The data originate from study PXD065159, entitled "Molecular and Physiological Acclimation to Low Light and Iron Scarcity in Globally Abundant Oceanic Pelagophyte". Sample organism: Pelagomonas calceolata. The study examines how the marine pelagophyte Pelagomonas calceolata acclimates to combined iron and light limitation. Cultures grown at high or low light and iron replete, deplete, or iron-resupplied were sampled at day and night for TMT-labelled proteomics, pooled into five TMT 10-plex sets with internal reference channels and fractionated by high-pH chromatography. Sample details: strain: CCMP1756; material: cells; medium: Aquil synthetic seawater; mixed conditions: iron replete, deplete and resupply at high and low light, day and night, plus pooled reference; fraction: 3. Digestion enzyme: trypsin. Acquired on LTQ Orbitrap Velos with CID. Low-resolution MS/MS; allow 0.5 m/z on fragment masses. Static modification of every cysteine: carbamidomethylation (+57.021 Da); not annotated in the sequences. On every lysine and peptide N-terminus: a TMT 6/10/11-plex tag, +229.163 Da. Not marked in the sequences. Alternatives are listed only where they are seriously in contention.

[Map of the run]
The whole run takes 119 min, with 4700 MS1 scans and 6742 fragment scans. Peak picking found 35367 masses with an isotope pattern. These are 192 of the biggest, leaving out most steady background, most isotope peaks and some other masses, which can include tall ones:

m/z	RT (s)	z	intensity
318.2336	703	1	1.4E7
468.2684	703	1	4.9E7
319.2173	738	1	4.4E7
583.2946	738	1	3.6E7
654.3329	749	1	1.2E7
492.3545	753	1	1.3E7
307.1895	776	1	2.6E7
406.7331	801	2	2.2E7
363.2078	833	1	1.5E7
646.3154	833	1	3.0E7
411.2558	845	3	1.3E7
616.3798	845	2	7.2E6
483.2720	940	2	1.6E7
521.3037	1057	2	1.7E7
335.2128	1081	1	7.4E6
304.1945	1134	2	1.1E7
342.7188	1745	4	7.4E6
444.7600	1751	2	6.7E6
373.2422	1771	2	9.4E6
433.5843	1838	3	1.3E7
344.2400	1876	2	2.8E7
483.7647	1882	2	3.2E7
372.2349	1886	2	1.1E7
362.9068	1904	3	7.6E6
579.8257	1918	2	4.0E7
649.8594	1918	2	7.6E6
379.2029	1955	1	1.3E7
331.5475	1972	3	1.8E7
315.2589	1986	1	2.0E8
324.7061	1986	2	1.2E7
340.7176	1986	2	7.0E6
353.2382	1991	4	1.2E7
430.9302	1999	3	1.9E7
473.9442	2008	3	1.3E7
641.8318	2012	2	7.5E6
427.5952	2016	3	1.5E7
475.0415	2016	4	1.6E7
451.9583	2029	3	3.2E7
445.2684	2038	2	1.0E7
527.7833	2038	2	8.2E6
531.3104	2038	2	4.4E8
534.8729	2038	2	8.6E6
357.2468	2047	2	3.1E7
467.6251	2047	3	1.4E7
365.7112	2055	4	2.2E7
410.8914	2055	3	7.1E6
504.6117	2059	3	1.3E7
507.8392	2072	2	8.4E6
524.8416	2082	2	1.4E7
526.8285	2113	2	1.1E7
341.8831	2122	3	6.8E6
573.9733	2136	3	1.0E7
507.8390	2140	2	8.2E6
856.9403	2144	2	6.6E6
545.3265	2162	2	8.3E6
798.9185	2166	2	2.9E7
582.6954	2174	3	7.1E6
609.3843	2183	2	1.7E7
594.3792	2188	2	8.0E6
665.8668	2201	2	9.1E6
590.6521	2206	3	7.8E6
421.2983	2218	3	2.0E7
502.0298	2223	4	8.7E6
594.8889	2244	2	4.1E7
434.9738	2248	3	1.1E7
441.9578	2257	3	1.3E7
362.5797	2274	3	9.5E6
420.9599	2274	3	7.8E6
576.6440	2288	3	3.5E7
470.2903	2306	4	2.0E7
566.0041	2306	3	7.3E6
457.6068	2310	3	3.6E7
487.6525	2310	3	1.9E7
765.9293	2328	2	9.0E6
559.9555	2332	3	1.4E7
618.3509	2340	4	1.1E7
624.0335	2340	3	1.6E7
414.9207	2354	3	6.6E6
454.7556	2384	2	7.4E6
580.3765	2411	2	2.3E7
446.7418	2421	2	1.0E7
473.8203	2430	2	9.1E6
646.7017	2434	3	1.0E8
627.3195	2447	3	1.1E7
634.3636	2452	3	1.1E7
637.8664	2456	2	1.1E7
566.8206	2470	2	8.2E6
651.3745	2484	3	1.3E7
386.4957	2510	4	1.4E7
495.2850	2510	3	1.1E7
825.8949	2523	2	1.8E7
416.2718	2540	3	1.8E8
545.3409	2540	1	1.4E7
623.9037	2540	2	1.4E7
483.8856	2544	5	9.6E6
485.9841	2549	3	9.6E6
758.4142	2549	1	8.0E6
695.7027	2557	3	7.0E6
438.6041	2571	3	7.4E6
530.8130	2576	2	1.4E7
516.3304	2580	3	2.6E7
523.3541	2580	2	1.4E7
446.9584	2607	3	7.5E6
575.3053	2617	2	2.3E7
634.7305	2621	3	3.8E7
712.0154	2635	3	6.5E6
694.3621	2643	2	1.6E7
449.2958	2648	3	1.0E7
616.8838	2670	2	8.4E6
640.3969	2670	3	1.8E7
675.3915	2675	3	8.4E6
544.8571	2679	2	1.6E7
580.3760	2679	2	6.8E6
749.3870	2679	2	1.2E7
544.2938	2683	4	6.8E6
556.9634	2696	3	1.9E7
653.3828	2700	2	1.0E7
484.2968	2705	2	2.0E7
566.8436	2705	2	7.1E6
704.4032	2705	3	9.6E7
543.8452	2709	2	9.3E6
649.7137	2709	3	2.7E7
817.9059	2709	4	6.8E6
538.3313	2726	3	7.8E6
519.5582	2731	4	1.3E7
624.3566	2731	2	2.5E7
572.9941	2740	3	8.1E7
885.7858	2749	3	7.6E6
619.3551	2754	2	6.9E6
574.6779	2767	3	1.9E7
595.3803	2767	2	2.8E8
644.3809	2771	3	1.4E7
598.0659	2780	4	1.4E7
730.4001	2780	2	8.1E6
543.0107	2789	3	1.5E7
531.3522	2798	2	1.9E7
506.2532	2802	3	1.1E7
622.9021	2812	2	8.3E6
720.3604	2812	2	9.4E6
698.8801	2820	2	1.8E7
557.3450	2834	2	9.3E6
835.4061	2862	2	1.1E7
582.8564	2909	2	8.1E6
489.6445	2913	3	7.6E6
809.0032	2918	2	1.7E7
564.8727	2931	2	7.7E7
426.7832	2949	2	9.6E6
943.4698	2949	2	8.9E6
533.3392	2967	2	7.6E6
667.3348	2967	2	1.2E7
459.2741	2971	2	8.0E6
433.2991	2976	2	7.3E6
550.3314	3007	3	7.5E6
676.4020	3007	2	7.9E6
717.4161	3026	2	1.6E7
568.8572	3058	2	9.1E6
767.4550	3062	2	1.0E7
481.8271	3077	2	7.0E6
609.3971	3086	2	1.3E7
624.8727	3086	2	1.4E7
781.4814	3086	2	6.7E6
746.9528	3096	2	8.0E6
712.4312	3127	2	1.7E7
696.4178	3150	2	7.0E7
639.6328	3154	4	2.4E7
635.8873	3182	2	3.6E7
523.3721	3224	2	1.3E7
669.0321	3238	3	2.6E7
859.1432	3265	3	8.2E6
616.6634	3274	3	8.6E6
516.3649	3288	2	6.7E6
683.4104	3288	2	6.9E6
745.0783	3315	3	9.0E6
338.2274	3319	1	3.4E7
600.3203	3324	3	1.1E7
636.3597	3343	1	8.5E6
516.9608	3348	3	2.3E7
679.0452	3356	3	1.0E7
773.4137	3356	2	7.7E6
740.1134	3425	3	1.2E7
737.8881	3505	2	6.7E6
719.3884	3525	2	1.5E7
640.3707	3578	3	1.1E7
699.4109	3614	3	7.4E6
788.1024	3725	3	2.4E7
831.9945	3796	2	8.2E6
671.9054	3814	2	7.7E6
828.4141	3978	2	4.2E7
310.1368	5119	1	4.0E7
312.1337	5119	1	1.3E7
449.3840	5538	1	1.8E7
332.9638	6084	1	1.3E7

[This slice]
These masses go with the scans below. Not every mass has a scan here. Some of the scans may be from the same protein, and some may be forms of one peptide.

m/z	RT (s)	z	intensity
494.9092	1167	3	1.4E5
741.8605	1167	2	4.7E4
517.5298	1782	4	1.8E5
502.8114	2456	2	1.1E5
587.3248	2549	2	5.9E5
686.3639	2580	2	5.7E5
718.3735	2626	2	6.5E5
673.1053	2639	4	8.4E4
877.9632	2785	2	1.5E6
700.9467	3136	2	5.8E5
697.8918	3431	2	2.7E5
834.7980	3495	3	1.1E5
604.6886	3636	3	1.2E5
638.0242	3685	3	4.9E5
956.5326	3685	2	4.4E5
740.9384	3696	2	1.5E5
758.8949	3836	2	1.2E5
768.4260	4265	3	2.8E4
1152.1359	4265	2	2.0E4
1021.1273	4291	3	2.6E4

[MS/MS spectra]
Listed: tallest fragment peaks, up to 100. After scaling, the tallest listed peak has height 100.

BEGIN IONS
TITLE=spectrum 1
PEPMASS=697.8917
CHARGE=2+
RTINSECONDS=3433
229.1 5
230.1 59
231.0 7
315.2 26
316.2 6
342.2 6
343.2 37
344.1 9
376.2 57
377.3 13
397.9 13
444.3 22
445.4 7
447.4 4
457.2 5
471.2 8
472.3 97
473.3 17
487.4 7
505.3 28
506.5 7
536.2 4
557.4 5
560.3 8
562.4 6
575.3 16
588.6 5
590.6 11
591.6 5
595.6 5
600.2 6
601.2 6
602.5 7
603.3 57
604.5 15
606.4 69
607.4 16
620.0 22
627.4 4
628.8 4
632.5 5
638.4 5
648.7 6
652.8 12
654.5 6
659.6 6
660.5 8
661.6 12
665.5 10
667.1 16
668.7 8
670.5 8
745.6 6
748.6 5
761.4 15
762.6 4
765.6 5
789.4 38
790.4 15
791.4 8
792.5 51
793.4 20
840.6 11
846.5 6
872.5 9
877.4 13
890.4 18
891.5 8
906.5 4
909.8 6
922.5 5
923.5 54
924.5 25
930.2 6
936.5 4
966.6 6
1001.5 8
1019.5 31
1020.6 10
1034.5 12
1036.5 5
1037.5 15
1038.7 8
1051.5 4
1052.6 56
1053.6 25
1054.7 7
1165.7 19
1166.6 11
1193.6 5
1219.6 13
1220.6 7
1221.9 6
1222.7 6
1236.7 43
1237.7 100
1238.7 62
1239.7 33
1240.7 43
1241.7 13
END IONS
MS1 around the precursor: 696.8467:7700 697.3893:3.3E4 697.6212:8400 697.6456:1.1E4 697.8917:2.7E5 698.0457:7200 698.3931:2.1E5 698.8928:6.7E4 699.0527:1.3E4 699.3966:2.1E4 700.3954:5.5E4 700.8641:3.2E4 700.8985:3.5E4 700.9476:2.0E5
Proposed sequence: IEMWTEK, probability 99%
Source protein: DNA topoisomerase 1 (PECAL_1P09970, A0A8J2S6E0)
Fragment annotation: a1 at 315.2 | b1 at 343.2 | y1 at 376.2 | y1 M+1 at 377.3 | a2 at 444.3 | b2 at 472.3 | b2 M+1 at 473.3 | y2-H2O at 487.4 | y2 at 505.3 | y2 M+1 at 506.5 | a3 at 575.3 | b3 at 603.3 | b3 M+1 at 604.5 | y3 at 606.4 | y3 M+1 at 607.4 | a4 at 761.4 | b4 at 789.4 | b4 M+1 at 790.4 | y4 at 792.5 | y4 M+1 at 793.4 | b5-H2O at 872.5 | b5 at 890.4 | b5 M+1 at 891.5 | y5-NH3 at 906.5 | y5 at 923.5 | y5 M+1 at 924.5 | b6-H2O at 1001.5 | b6 at 1019.5 | b6 M+1 at 1020.6 | y6-H2O at 1034.5 | y6 at 1052.6 | y6 M+1 at 1053.6

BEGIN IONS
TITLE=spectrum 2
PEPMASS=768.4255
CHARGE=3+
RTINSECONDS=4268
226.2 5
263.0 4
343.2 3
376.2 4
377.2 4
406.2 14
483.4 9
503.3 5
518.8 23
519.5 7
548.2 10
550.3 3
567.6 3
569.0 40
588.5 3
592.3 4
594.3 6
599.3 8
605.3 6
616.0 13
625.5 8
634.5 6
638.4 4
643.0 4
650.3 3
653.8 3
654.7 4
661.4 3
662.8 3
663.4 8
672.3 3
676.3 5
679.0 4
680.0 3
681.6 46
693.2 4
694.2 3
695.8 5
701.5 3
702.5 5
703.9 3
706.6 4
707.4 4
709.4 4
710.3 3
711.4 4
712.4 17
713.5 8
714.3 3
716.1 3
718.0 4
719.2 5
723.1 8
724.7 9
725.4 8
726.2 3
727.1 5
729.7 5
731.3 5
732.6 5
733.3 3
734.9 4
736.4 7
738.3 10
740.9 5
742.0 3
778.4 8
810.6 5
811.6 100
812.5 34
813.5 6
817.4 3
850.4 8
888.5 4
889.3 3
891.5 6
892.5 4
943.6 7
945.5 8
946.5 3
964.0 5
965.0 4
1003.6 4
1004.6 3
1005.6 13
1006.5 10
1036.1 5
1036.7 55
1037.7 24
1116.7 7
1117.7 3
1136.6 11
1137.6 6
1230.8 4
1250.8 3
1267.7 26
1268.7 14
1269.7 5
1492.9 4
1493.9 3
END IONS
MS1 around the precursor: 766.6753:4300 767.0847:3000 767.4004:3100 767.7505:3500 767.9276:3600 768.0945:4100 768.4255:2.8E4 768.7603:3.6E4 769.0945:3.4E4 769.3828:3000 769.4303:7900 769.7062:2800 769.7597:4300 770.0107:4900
Proposed sequence: IAQGLVPGAPPQPTAADINML, probability 99%
Source protein: RRM domain-containing protein (PECAL_4P15720, A0A8J2SWM9)
Fragment annotation: y2 at 263.0 | b1 at 343.2 | y3 at 377.2 | b6^2+ at 406.2 | b8^2+ at 483.4 | b9^2+ at 518.8 | b4 at 599.3 | y5 at 605.3 | b11^2+ at 616.0 | y6 at 676.3 | b5 at 712.4 | b5 M+1 at 713.5 | b6 at 811.6 | b6 M+1 at 812.5 | y9 at 945.5 | y9 M+1 at 946.5 | b9 at 1036.7 | b9 M+1 at 1037.7 | b11 at 1230.8 | y12 at 1267.7 | y12 M+1 at 1268.7

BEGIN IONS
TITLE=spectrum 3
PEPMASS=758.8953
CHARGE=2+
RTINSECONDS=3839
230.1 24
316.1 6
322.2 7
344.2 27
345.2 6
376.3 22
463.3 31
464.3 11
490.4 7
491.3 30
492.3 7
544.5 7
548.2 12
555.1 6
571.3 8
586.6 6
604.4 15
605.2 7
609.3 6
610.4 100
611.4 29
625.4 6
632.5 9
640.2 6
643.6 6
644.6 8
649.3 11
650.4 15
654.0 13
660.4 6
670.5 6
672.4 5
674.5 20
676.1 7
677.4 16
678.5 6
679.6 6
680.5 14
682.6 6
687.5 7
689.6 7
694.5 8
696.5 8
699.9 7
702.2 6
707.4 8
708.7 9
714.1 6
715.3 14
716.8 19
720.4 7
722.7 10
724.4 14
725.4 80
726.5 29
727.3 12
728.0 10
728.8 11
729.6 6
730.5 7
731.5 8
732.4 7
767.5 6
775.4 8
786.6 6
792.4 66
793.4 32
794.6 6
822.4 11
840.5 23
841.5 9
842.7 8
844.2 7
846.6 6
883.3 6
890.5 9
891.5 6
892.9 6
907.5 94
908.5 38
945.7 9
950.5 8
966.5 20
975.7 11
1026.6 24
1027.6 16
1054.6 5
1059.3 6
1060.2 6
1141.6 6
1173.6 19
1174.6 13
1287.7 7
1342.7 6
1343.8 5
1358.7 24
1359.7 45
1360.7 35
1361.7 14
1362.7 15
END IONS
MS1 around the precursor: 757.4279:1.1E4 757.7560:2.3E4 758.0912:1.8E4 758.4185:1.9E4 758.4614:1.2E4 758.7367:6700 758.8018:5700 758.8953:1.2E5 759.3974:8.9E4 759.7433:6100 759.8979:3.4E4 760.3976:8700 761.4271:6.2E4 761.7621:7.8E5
Proposed sequence: NFWDDFSK, probability 99%
Source protein: DNA topoisomerase 1 (PECAL_1P09970, A0A8J2S6E0)
Fragment annotation: b1 at 344.2 | y1 at 376.3 | a2 or y2 at 463.3 | b2 at 491.3 | b2 M+1 at 492.3 | y3 at 610.4 | y3 M+1 at 611.4 | a3 at 649.3 | b3-NH3 at 660.4 | b3 at 677.4 | b3 M+1 at 678.5 | y4-H2O at 707.4 | y4 at 725.4 | y4 M+1 at 726.5 | b4-NH3 at 775.4 | b4 at 792.4 | b4 M+1 at 793.4 | y5 at 840.5 | y5 M+1 at 841.5 | b5-NH3 at 890.5 | b5-NH3 M+1 at 891.5 | b5 at 907.5 | b5 M+1 at 908.5 | y6 at 1026.6 | y6 M+1 at 1027.6 | b6 at 1054.6 | b7 at 1141.6 | y7 at 1173.6 | y7 M+1 at 1174.6

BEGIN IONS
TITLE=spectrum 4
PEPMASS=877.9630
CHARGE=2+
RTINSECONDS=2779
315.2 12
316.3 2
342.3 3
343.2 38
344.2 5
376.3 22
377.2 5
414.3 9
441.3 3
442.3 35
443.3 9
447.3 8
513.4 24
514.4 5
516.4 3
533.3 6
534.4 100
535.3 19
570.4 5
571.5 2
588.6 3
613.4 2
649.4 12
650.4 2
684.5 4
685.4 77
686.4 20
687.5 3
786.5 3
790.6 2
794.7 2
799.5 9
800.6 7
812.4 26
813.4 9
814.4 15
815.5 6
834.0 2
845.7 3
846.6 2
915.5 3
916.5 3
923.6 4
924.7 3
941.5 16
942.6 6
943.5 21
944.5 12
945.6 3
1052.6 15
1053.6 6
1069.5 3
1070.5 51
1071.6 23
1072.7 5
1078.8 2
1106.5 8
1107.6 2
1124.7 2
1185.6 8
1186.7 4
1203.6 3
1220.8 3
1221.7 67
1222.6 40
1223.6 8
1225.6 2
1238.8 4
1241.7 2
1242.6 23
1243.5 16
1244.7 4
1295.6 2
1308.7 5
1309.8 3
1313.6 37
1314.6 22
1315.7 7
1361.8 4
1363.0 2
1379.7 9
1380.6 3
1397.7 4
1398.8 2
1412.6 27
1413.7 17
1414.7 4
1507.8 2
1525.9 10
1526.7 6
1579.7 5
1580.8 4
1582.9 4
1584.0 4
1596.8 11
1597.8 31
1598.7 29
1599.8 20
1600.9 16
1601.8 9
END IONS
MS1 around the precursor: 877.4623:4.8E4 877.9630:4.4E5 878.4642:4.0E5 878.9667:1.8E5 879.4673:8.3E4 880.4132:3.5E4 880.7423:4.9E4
Proposed sequence: LVAGDEEYDSAK, probability 99%
Source protein: Protein root UVB sensitive/RUS domain-containing protein (PECAL_4P15820, A0A8J2SVW9)
Fragment annotation: a1 at 315.2 | b1 at 343.2 | y1 at 376.3 | y1 M+1 at 377.2 | a2 at 414.3 | b2 at 442.3 | b2 M+1 at 443.3 | y2 at 447.3 | b3 at 513.4 | b3 M+1 at 514.4 | y3-H2O at 516.4 | y3 at 534.4 | y3 M+1 at 535.3 | b4 at 570.4 | b4 M+1 at 571.5 | y4 at 649.4 | y4 M+1 at 650.4 | b5 at 685.4 | b5 M+1 at 686.4 | a6 at 786.5 | y5 at 812.4 | y5 M+1 at 813.4 | b6 at 814.4 | b6 M+1 at 815.5 | a7 at 915.5 | y6-H2O at 923.6 | y6-H2O M+1 at 924.7 | y6 at 941.5 | y6 M+1 at 942.6 | b7 at 943.5 | b7 M+1 at 944.5 | y7-H2O at 1052.6 | y7 at 1070.5 | y7 M+1 at 1071.6 | b8 at 1106.5 | b8 M+1 at 1107.6 | y8 at 1185.6 | y8 M+1 at 1186.7 | b9-H2O at 1203.6 | b9 at 1221.7 | b9 M+1 at 1222.6 | y9-NH3 at 1225.6 | y9 at 1242.6 | y9 M+1 at 1243.5 | y10-H2O at 1295.6 | b10 at 1308.7 | b10 M+1 at 1309.8 | y10 at 1313.6 | y10 M+1 at 1314.6 | b11-H2O at 1361.8 | b11 at 1379.7 | b11 M+1 at 1380.6 | y11 at 1412.6 | y11 M+1 at 1413.7

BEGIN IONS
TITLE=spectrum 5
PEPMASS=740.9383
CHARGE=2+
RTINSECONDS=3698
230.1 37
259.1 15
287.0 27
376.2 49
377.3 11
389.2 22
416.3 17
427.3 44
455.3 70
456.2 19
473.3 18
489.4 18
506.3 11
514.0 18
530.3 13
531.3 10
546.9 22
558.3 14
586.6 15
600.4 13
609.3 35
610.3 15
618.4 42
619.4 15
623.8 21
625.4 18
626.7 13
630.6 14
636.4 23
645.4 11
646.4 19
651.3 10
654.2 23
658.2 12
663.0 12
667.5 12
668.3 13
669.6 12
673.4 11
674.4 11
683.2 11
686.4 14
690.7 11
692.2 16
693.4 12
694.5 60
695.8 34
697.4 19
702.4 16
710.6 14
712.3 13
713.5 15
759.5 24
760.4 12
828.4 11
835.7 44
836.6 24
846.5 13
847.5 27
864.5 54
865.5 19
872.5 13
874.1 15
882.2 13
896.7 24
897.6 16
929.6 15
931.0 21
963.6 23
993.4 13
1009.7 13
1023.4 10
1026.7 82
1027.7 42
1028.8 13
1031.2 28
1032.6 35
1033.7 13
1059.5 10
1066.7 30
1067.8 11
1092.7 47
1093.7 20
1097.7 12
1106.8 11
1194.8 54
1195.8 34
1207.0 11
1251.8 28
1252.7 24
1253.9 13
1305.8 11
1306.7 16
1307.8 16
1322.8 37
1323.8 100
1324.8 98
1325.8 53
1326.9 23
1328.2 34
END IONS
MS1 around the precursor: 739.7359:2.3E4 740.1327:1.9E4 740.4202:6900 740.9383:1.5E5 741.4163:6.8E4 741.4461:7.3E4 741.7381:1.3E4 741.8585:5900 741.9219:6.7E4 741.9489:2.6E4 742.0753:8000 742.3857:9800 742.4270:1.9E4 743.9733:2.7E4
Proposed sequence: GPAPGLLQELTR, probability 99%
Source protein: Protein kinase domain-containing protein (PCAL00307_LOCUS3475, A0A7S4E3M4)
Fragment annotation: a1 or y2-NH3 at 259.1 | y3 at 389.2 | a3 at 427.3 | b3 at 455.3 | b3 M+1 at 456.2 | y9^2+ at 514.0 | b5 at 609.3 | b5 M+1 at 610.3 | y5 at 646.4 | y6 at 759.5 | y6 M+1 at 760.4 | b7 at 835.7 | b7 M+1 at 836.6 | y7 at 872.5 | y8 at 929.6 | b8 at 963.6 | y9 at 1026.7 | y9 M+1 at 1027.7 | b9 at 1092.7 | b9 M+1 at 1093.7 | y10 at 1097.7 | y11 at 1194.8 | y11 M+1 at 1195.8 | b11 at 1306.7 | b11 M+1 at 1307.8

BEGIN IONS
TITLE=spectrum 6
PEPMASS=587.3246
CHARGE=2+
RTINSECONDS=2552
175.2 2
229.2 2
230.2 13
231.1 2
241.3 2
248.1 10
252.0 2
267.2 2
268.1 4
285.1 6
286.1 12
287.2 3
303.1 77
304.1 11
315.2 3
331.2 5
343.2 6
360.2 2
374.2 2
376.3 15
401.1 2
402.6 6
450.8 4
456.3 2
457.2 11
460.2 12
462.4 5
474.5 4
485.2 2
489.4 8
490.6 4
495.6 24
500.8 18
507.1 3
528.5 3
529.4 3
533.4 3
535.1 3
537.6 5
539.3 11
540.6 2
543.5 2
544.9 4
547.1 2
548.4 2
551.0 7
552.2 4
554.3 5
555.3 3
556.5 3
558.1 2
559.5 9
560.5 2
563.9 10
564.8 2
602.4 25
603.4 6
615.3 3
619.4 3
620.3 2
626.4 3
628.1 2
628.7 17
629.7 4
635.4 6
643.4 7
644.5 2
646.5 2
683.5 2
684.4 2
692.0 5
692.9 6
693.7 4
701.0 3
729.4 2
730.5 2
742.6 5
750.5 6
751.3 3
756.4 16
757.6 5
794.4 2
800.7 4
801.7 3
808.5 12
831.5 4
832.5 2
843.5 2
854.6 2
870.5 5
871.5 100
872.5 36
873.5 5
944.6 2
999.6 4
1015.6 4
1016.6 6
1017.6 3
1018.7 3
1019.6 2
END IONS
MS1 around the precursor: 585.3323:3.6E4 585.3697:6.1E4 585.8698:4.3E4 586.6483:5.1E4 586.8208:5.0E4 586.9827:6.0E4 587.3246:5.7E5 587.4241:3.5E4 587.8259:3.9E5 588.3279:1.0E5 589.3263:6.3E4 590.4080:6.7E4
Proposed sequence: INDALDQR, probability 90%
Source protein: Uncharacterized protein (PCAL00307_LOCUS336, A0A7S4E2A8)
Fragment annotation: y1 at 175.2 | y2-H2O at 285.1 | y2-NH3 at 286.1 | y2 at 303.1 | a1 at 315.2 | b1 at 343.2 | y3-NH3 at 401.1 | b2 at 457.2 | b3-H2O at 554.3 | y5 at 602.4 | y5 M+1 at 603.4 | b4 at 643.4 | b4 M+1 at 644.5 | b5 at 756.4 | y7 at 831.5 | y7 M+1 at 832.5 | b6 at 871.5 | b6 M+1 at 872.5 | b7 at 999.6

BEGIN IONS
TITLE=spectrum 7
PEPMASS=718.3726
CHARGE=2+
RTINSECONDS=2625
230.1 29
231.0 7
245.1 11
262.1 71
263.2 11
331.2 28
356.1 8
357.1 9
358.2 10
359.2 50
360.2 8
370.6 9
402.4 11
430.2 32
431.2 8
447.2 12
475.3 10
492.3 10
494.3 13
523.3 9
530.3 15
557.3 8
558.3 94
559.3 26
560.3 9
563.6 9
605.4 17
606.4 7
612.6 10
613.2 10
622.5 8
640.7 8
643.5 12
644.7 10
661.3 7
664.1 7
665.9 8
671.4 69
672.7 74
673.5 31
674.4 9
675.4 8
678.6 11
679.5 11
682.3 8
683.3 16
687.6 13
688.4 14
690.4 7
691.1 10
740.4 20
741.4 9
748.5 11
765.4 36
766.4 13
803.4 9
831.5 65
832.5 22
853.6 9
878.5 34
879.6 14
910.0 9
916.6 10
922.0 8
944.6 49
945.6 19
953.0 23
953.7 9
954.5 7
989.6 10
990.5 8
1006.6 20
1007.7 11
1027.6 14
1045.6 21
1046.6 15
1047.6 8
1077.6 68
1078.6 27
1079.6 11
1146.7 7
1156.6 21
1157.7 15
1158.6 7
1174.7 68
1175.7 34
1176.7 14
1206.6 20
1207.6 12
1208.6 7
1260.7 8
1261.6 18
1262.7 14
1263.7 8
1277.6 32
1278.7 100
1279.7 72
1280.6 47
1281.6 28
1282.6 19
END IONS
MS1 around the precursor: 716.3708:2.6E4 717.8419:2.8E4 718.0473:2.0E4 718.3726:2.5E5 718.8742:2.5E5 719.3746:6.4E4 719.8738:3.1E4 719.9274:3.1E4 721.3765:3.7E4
Proposed sequence: EAQLCLTESR, probability 99%
Source protein: histidine kinase (PCAL00307_LOCUS1570, A0A7S4E2D3)
Fragment annotation: y2 at 262.1 | a1 at 331.2 | b1 at 359.2 | b1 M+1 at 360.2 | a2 at 402.4 | b2 at 430.2 | b2 M+1 at 431.2 | y4 at 492.3 | a3 or y9-H2O^2+ at 530.3 | b3 at 558.3 | b3 M+1 at 559.3 | y5 at 605.4 | y5 M+1 at 606.4 | a4 at 643.5 | b4 at 671.4 | y6 at 765.4 | y6 M+1 at 766.4 | b5 at 831.5 | b5 M+1 at 832.5 | y7 at 878.5 | y7 M+1 at 879.6 | a6 at 916.6 | b6 at 944.6 | b6 M+1 at 945.6 | y8 at 1006.6 | y8 M+1 at 1007.7 | b7-H2O at 1027.6 | b7 at 1045.6 | b7 M+1 at 1046.6 | y9 at 1077.6 | y9 M+1 at 1078.6 | a8 at 1146.7 | b8-H2O at 1156.6 | b8-H2O M+1 at 1157.7 | b8 at 1174.7 | b8 M+1 at 1175.7 | b9 at 1261.6 | b9 M+1 at 1262.7

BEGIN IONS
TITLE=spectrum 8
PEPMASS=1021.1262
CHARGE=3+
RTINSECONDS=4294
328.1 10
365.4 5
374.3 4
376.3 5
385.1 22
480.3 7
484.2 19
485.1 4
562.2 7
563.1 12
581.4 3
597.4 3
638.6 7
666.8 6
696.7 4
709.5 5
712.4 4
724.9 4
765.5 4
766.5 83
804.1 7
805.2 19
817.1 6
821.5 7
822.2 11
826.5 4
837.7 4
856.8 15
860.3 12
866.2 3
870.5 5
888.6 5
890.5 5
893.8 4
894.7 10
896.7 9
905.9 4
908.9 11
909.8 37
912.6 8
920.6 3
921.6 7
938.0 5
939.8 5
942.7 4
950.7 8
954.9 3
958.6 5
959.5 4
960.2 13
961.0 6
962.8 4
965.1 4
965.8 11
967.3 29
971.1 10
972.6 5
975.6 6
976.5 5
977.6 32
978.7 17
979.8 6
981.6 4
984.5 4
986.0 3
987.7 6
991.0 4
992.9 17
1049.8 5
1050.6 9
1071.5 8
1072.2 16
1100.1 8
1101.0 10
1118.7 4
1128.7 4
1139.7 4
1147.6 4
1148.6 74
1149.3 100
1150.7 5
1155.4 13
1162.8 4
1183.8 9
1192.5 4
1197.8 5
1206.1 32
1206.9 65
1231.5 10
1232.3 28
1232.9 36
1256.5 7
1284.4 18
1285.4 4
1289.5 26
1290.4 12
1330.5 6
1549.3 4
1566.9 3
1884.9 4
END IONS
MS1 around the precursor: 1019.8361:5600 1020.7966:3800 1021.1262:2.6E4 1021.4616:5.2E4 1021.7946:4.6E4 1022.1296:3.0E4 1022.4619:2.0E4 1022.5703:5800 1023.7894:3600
Proposed sequence: not identified

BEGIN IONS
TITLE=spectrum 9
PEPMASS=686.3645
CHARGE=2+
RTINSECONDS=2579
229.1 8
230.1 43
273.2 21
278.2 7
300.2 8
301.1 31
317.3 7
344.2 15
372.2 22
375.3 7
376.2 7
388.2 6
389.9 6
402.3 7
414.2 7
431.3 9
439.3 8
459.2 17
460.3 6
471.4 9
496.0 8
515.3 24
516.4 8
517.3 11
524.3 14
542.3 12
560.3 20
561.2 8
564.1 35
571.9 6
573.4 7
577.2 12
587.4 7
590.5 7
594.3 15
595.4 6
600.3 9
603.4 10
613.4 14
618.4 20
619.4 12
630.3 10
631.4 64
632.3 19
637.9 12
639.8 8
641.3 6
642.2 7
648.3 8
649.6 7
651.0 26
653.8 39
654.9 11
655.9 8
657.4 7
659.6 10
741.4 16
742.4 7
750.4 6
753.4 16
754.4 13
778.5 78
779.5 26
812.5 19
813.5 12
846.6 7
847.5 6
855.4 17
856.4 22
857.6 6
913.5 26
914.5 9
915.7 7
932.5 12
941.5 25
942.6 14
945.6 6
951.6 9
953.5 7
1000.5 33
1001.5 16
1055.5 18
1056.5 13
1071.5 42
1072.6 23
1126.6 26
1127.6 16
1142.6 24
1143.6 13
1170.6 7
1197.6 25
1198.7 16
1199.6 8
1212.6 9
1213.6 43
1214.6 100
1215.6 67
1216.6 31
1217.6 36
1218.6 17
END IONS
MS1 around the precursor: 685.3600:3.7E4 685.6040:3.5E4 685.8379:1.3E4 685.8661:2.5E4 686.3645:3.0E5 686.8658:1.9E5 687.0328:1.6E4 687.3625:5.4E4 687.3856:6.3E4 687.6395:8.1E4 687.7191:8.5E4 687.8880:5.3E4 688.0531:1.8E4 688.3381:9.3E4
Proposed sequence: AASTAFYNAAR, probability 99%
Source protein: Large ribosomal subunit protein uL4 C-terminal domain-containing protein (PECAL_5P07930, A0A8J2SYK0)
Fragment annotation: y2-NH3 at 229.1 | a1 at 273.2 | y3-NH3 at 300.2 | b1 at 301.1 | y3 at 317.3 | a2 at 344.2 | b2 at 372.2 | y4-NH3 at 414.2 | y4 or a3 at 431.3 | b3 at 459.2 | b3 M+1 at 460.3 | b4-H2O at 542.3 | b4 at 560.3 | b4 M+1 at 561.2 | y5 at 594.3 | y5 M+1 at 595.4 | a5 at 603.4 | b5-H2O at 613.4 | b5 at 631.4 | b5 M+1 at 632.3 | y6 at 741.4 | y6 M+1 at 742.4 | a6 at 750.4 | b6 at 778.5 | b6 M+1 at 779.5 | y7 at 812.5 | y7 M+1 at 813.5 | y8 at 913.5 | y8 M+1 at 914.5 | b7 at 941.5 | b7 M+1 at 942.6 | y9 at 1000.5 | y9 M+1 at 1001.5 | b8 at 1055.5 | b8 M+1 at 1056.5 | y10 at 1071.5 | y10 M+1 at 1072.6 | b9 at 1126.6 | b9 M+1 at 1127.6 | b10 at 1197.6 | b10 M+1 at 1198.7

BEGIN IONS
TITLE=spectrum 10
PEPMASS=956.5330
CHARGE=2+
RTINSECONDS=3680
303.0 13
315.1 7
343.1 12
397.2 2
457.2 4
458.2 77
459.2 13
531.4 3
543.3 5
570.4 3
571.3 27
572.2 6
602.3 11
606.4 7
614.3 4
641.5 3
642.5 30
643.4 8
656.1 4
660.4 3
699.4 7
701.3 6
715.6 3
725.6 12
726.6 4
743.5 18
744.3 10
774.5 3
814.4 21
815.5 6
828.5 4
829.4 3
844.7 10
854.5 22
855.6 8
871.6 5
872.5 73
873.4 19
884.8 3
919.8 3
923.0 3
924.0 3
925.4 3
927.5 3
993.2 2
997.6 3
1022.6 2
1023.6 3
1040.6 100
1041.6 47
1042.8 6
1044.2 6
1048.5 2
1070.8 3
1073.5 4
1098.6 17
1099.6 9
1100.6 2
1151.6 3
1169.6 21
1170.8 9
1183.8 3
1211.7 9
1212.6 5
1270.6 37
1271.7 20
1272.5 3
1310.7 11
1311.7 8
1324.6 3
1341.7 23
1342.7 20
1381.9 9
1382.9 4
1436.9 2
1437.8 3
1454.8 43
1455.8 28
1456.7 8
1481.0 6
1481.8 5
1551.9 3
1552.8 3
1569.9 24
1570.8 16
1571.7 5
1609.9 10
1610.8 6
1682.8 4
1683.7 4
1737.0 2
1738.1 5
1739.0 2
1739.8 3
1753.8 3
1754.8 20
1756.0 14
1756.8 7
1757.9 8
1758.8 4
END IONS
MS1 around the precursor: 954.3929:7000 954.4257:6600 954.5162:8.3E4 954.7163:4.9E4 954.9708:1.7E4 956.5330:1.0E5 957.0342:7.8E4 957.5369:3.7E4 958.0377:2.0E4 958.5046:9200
Proposed sequence: IDLATEPELVAVEQR, probability 99%
Source protein: CobW C-terminal domain-containing protein (PECAL_6P10710, A0A8J2T061)
Fragment annotation: y2 at 303.0 | b1 at 343.1 | b2 at 458.2 | b2 M+1 at 459.2 | y4 at 531.4 | a3 at 543.3 | b3 at 571.3 | b3 M+1 at 572.2 | y5 at 602.3 | a4 at 614.3 | b4 at 642.5 | b4 M+1 at 643.4 | y6 at 701.3 | b5-H2O at 725.6 | b5-H2O M+1 at 726.6 | b5 at 743.5 | b5 M+1 at 744.3 | y7 at 814.4 | y7 M+1 at 815.5 | b6-H2O at 854.5 | b6-H2O M+1 at 855.6 | b6 at 872.5 | b6 M+1 at 873.4 | y8-H2O at 925.4 | y9-H2O at 1022.6 | y9-NH3 at 1023.6 | y9 at 1040.6 | y9 M+1 at 1041.6 | b8 at 1098.6 | b8 M+1 at 1099.6 | y10-H2O at 1151.6 | y10 at 1169.6 | y10 M+1 at 1170.8 | b9 at 1211.7 | b9 M+1 at 1212.6 | y11 at 1270.6 | y11 M+1 at 1271.7 | b10 at 1310.7 | b10 M+1 at 1311.7 | y12-NH3 at 1324.6 | y12 at 1341.7 | y12 M+1 at 1342.7 | b11 at 1381.9 | b11 M+1 at 1382.9 | y13-NH3 at 1437.8 | y13 at 1454.8 | y13 M+1 at 1455.8 | y14-H2O at 1551.9 | y14 at 1569.9 | y14 M+1 at 1570.8 | b13 at 1609.9 | b13 M+1 at 1610.8 | b14 at 1738.1 | b14 M+1 at 1739.0

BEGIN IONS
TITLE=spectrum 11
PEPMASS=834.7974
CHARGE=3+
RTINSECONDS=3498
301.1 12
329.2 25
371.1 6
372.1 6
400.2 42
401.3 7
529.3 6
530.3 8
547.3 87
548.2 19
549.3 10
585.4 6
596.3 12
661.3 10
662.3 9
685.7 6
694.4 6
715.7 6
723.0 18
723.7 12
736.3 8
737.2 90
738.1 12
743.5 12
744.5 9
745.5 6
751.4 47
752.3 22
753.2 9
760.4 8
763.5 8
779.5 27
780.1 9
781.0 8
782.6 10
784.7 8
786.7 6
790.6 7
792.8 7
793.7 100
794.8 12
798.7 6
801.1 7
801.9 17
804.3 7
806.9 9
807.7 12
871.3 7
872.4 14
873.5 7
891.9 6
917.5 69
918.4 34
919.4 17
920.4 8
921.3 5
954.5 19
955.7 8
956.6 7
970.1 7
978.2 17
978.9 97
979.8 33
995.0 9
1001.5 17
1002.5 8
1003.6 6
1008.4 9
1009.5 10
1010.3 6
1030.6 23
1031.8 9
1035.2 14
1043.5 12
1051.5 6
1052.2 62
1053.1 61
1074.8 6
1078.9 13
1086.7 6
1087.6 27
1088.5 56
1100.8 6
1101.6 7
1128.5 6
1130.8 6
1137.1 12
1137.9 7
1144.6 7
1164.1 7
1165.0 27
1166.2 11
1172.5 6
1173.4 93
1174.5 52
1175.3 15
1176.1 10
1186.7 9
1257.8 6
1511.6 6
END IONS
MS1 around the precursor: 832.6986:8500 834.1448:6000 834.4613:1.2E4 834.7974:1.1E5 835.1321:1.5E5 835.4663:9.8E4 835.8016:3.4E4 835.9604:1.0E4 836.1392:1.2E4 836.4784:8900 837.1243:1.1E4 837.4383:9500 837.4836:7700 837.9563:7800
Proposed sequence: VAPVFEEGGKLPGTDIMQR, probability 99%
Source protein: GYF domain-containing protein (PCAL00307_LOCUS4406, A0A7S3ZNW3)
Fragment annotation: b1 at 329.2 | b2 at 400.2 | b2 M+1 at 401.3 | y4-H2O at 529.3 | y4-NH3 at 530.3 | y4 at 547.3 | y4 M+1 at 548.2 | b4 at 596.3 | y5 at 662.3 | y10^2+ at 694.4 | y11^2+ at 723.0 | b10^2+ at 737.2 | b5 at 743.5 | y12^2+ at 751.4 | b11^2+ at 793.7 | y13-H2O^2+ at 806.9 | b6 at 872.4 | b6 M+1 at 873.5 | y8 at 917.5 | y8 M+1 at 918.4 | y15^2+ at 954.5 | b15^2+ at 978.9 | b7 at 1001.5 | b7 M+1 at 1002.5 | y9 or a8 at 1030.6 | b16^2+ at 1035.2 | y17^2+ at 1052.2 | y18^2+ at 1087.6 | b18^2+ at 1165.0

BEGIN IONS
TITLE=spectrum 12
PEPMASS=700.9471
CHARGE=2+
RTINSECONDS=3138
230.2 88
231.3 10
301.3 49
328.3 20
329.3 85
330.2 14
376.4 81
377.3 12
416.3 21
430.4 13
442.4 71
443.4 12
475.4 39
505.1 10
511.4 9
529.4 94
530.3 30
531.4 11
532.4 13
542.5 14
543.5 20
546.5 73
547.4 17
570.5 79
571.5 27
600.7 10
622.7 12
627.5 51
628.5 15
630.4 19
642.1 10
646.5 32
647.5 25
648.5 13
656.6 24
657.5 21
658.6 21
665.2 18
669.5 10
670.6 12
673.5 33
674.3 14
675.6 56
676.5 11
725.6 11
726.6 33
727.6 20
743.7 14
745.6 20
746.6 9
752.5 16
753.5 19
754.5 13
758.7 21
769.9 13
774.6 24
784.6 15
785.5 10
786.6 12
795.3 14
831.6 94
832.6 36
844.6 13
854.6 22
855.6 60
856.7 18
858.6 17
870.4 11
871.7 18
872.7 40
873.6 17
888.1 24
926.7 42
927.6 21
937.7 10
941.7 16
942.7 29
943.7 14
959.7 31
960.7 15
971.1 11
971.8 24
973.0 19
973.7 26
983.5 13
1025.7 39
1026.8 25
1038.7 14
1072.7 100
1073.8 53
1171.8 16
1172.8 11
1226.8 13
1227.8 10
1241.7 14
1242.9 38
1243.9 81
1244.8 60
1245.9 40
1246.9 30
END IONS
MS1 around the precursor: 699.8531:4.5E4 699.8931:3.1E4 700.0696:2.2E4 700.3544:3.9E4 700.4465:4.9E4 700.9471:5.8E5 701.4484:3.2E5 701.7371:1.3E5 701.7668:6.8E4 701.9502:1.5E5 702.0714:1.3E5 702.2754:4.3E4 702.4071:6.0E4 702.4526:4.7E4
Proposed sequence: VLQGVEAVK, probability 99%
Source protein: Phospholipase/carboxylesterase/thioesterase domain-containing protein (PCAL00307_LOCUS18339, A0A7S4EBJ0)
Fragment annotation: a1 at 301.3 | b1 at 329.3 | y1 at 376.4 | y1 M+1 at 377.3 | y6^2+ at 416.3 | b2 at 442.4 | b2 M+1 at 443.4 | y2 at 475.4 | a3 at 542.5 | y3 at 546.5 | y3 M+1 at 547.4 | b3 at 570.5 | b3 M+1 at 571.5 | b4 at 627.5 | b4 M+1 at 628.5 | y4 at 675.6 | y4 M+1 at 676.5 | b5 at 726.6 | y5 at 774.6 | y6 at 831.6 | y6 M+1 at 832.6 | b6 at 855.6 | b6 M+1 at 856.7 | b7 at 926.7 | b7 M+1 at 927.6 | y7-H2O at 941.7 | y7-NH3 at 942.7 | y7-NH3 M+1 at 943.7 | y7 at 959.7 | y7 M+1 at 960.7 | b8 at 1025.7 | b8 M+1 at 1026.8 | y8 at 1072.7 | y8 M+1 at 1073.8

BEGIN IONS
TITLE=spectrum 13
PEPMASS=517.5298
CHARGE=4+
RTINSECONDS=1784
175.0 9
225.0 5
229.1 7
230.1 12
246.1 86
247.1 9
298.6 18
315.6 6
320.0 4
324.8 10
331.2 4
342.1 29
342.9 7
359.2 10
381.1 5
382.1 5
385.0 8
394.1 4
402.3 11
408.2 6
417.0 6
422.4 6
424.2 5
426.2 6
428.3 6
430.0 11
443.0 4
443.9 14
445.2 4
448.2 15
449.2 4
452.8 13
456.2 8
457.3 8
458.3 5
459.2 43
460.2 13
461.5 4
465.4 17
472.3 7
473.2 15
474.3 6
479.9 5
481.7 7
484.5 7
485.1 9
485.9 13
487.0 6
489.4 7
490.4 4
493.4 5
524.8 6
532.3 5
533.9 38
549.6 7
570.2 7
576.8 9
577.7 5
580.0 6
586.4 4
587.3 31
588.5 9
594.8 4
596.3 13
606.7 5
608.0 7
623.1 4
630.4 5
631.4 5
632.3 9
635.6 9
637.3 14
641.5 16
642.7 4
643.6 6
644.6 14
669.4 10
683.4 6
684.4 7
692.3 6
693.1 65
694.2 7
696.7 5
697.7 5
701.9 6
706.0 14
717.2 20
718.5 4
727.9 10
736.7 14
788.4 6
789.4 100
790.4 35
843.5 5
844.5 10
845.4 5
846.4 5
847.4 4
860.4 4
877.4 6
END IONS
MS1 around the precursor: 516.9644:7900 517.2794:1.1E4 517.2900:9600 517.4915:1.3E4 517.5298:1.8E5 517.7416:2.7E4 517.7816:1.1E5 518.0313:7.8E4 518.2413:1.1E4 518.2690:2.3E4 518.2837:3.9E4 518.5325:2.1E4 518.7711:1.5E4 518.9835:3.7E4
Proposed sequence: EVKADPNGDSHGNIR, probability 99%
Source protein: Protein root UVB sensitive/RUS domain-containing protein (PECAL_4P15820, A0A8J2SVW9)
Fragment annotation: y1 at 175.0 | y4^2+ or b2^2+ at 230.1 | a1 at 331.2 | b1 at 359.2 | y3 at 402.3 | b4^2+ at 443.9 | y4 at 459.2 | y4 M+1 at 460.2 | y9^2+ at 485.1 | y10^2+ at 533.9 | y5 at 596.3 | b8^2+ at 635.6 | y6 at 683.4 | b9^2+ at 693.1 | b10^2+ at 736.7

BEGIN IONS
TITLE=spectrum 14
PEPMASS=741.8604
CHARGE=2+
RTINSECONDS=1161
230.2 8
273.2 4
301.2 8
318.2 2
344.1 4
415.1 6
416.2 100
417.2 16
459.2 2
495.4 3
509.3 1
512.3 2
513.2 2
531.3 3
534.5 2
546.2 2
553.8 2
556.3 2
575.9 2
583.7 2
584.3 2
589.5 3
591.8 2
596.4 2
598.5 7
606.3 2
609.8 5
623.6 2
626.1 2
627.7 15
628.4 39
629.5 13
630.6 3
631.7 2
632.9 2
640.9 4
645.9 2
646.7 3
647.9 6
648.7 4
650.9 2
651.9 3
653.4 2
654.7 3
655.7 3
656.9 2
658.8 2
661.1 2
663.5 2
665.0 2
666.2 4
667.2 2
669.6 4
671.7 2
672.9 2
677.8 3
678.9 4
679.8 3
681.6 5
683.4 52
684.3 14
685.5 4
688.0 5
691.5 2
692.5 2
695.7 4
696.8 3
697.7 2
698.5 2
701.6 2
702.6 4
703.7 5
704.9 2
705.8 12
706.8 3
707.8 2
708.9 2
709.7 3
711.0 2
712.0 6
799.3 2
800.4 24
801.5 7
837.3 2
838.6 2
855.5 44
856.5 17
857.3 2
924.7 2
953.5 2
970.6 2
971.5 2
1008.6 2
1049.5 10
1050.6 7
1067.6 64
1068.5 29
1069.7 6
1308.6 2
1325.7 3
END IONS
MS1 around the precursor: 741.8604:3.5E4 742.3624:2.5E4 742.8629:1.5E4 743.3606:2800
Proposed sequence: ADPN[Deamidated]GDSHGNIR, probability 99%
Source protein: Protein root UVB sensitive/RUS domain-containing protein (PECAL_4P15820, A0A8J2SVW9)
Fragment annotation: a1 at 273.2 | b1 at 301.2 | b2 at 416.2 | b2 M+1 at 417.2 | y4 at 459.2 | b3-H2O at 495.4 | y11^2+ at 591.8 | b4 at 628.4 | b4 M+1 at 629.5 | y6 at 683.4 | y6 M+1 at 684.3 | b6 at 800.4 | b6 M+1 at 801.5 | y8 at 855.5 | y8 M+1 at 856.5 | y9 at 970.6 | y10-H2O at 1049.5 | y10-H2O M+1 at 1050.6 | y10 at 1067.6 | y10 M+1 at 1068.5 | b11 at 1308.6

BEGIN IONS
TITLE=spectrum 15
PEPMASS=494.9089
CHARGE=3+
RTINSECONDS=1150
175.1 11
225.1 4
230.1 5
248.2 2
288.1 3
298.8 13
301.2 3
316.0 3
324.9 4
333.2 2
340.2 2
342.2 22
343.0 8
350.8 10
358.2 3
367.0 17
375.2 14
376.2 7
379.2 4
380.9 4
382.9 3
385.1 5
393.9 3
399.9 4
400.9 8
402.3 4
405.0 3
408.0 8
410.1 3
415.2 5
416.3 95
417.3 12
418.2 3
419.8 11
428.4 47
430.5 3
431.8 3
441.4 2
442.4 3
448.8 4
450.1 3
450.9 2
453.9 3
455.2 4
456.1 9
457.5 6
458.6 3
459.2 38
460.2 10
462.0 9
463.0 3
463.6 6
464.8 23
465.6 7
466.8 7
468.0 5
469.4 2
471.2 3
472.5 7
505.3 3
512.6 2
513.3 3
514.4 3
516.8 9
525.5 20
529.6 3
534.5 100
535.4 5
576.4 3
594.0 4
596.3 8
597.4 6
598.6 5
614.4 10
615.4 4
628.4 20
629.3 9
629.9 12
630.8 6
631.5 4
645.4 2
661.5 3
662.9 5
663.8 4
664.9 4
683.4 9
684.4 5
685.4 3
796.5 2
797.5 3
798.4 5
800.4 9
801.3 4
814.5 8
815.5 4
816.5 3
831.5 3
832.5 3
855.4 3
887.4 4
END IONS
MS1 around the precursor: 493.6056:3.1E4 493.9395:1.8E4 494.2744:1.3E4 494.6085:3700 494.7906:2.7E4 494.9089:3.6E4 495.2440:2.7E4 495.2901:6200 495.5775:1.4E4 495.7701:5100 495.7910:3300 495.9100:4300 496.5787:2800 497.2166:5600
The same neutral mass as scan 14, in a different charge state and at about the same time. The peaks in common include scan 14's b1, b2, b4, b6, y4, y6 and y8.
Proposed sequence: ADPN[Deamidated]GDSHGNIR, probability 98%
Source protein: Protein root UVB sensitive/RUS domain-containing protein (PECAL_4P15820, A0A8J2SVW9)
Fragment annotation: y1 at 175.1 | y5^2+ at 298.8 | b1 at 301.2 | y6^2+ at 342.2 | b6^2+ at 400.9 | y3 at 402.3 | b2 at 416.3 | b2 M+1 at 417.3 | y8^2+ at 428.4 | y4 at 459.2 | y4 M+1 at 460.2 | b3 at 513.3 | y10-H2O^2+ at 525.5 | y10^2+ at 534.5 | y5 at 596.3 | b4 at 628.4 | b4 M+1 at 629.3 | y6 at 683.4 | y7 at 798.4 | b6 at 800.4 | b6 M+1 at 801.3 | y8 at 855.4 | b7 at 887.4

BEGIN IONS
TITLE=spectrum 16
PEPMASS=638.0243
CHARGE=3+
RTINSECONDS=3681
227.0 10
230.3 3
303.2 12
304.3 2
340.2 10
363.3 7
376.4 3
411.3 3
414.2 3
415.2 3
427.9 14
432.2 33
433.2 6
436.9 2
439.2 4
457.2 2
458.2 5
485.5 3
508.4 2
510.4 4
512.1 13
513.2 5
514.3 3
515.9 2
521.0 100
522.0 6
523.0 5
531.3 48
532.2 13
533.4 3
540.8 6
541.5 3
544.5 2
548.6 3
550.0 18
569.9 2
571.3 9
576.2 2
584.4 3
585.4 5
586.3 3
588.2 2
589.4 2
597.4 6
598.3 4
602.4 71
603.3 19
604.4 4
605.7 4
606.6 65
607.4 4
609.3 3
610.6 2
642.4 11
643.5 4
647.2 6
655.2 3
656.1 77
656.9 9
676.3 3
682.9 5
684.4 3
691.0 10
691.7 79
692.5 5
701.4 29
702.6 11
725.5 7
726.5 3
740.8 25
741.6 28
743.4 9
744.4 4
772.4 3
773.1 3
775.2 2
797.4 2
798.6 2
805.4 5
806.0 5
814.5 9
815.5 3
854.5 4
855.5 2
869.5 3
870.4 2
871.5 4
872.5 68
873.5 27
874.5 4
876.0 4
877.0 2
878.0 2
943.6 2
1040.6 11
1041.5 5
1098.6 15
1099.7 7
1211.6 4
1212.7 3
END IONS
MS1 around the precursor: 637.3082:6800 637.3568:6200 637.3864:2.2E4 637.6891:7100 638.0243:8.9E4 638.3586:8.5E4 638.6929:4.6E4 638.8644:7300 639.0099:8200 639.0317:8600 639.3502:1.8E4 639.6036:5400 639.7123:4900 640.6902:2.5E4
The same neutral mass as scan 10, in a different charge state and at about the same time. The peaks in common include scan 10's b8, b9, y2, y4, y5, y6, y7 and y9.
Proposed sequence: IDLATEPELVAVEQR, probability 99%
Source protein: CobW C-terminal domain-containing protein (PECAL_6P10710, A0A8J2T061)
Fragment annotation: y2 at 303.2 | y3-H2O at 414.2 | y3 at 432.2 | y3 M+1 at 433.2 | b2 at 458.2 | y9^2+ at 521.0 | y4 at 531.3 | y4 M+1 at 532.2 | b8^2+ at 550.0 | b3 at 571.3 | y5 at 602.4 | y5 M+1 at 603.3 | b9^2+ at 606.6 | b4 at 642.4 | b4 M+1 at 643.5 | b10^2+ at 656.1 | y6-NH3 at 684.4 | b11^2+ at 691.7 | y6 at 701.4 | y6 M+1 at 702.6 | b5-H2O at 725.5 | b5-H2O M+1 at 726.5 | b12^2+ at 740.8 | b5 at 743.4 | b5 M+1 at 744.4 | y7 at 814.5 | y7 M+1 at 815.5 | b6-H2O at 854.5 | b6-H2O M+1 at 855.5 | b14^2+ at 869.5 | b6 at 872.5 | b6 M+1 at 873.5 | y8 at 943.6 | y9 at 1040.6 | y9 M+1 at 1041.5 | b8 at 1098.6 | b8 M+1 at 1099.7 | b9 at 1211.6 | b9 M+1 at 1212.7

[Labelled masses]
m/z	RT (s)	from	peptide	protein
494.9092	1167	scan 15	ADPN[Deamidated]GDSHGNIR	Protein root UVB sensitive/RUS domain-containing protein (A0A8J2SVW9)
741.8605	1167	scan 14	ADPN[Deamidated]GDSHGNIR	Protein root UVB sensitive/RUS domain-containing protein (A0A8J2SVW9)
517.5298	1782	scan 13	EVKADPNGDSHGNIR	Protein root UVB sensitive/RUS domain-containing protein (A0A8J2SVW9)
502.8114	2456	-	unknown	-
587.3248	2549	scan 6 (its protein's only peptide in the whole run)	INDALDQR	Uncharacterized protein (A0A7S4E2A8) (rests on one peptide)
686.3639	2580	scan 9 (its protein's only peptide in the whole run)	AASTAFYNAAR	Large ribosomal subunit protein uL4 C-terminal domain-containing protein (A0A8J2SYK0) (rests on one peptide)
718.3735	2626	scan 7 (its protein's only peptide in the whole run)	EAQLCLTESR	histidine kinase (A0A7S4E2D3) (rests on one peptide)
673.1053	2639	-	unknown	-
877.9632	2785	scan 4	LVAGDEEYDSAK	Protein root UVB sensitive/RUS domain-containing protein (A0A8J2SVW9)
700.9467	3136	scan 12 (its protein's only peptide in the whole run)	VLQGVEAVK	Phospholipase/carboxylesterase/thioesterase domain-containing protein (A0A7S4EBJ0) (rests on one peptide)
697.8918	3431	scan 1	IEMWTEK	DNA topoisomerase 1 (A0A8J2S6E0)
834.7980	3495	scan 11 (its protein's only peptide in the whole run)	VAPVFEEGGKLPGTDIMQR	GYF domain-containing protein (A0A7S3ZNW3) (rests on one peptide)
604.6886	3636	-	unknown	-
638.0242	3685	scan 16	IDLATEPELVAVEQR	CobW C-terminal domain-containing protein (A0A8J2T061)
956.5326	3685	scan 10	IDLATEPELVAVEQR	CobW C-terminal domain-containing protein (A0A8J2T061)
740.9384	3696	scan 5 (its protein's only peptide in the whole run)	GPAPGLLQELTR	Protein kinase domain-containing protein (A0A7S4E3M4) (rests on one peptide)
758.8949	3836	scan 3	NFWDDFSK	DNA topoisomerase 1 (A0A8J2S6E0)
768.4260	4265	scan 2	IAQGLVPGAPPQPTAADINML	RRM domain-containing protein (A0A8J2SWM9)
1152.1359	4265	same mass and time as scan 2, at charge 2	IAQGLVPGAPPQPTAADINML	RRM domain-containing protein (A0A8J2SWM9)
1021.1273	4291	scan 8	unknown	-

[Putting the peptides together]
- Scans 1 and 3: 2 peptides of DNA topoisomerase 1 (PECAL_1P09970, A0A8J2S6E0). These scans cover residues 211-218 and 713-719 of its 794 residues.
- Scans 4, 13, 14 and 15: 3 peptides of Protein root UVB sensitive/RUS domain-containing protein (PECAL_4P15820, A0A8J2SVW9). These scans cover residues 598-612 and 634-645 of its 675 residues.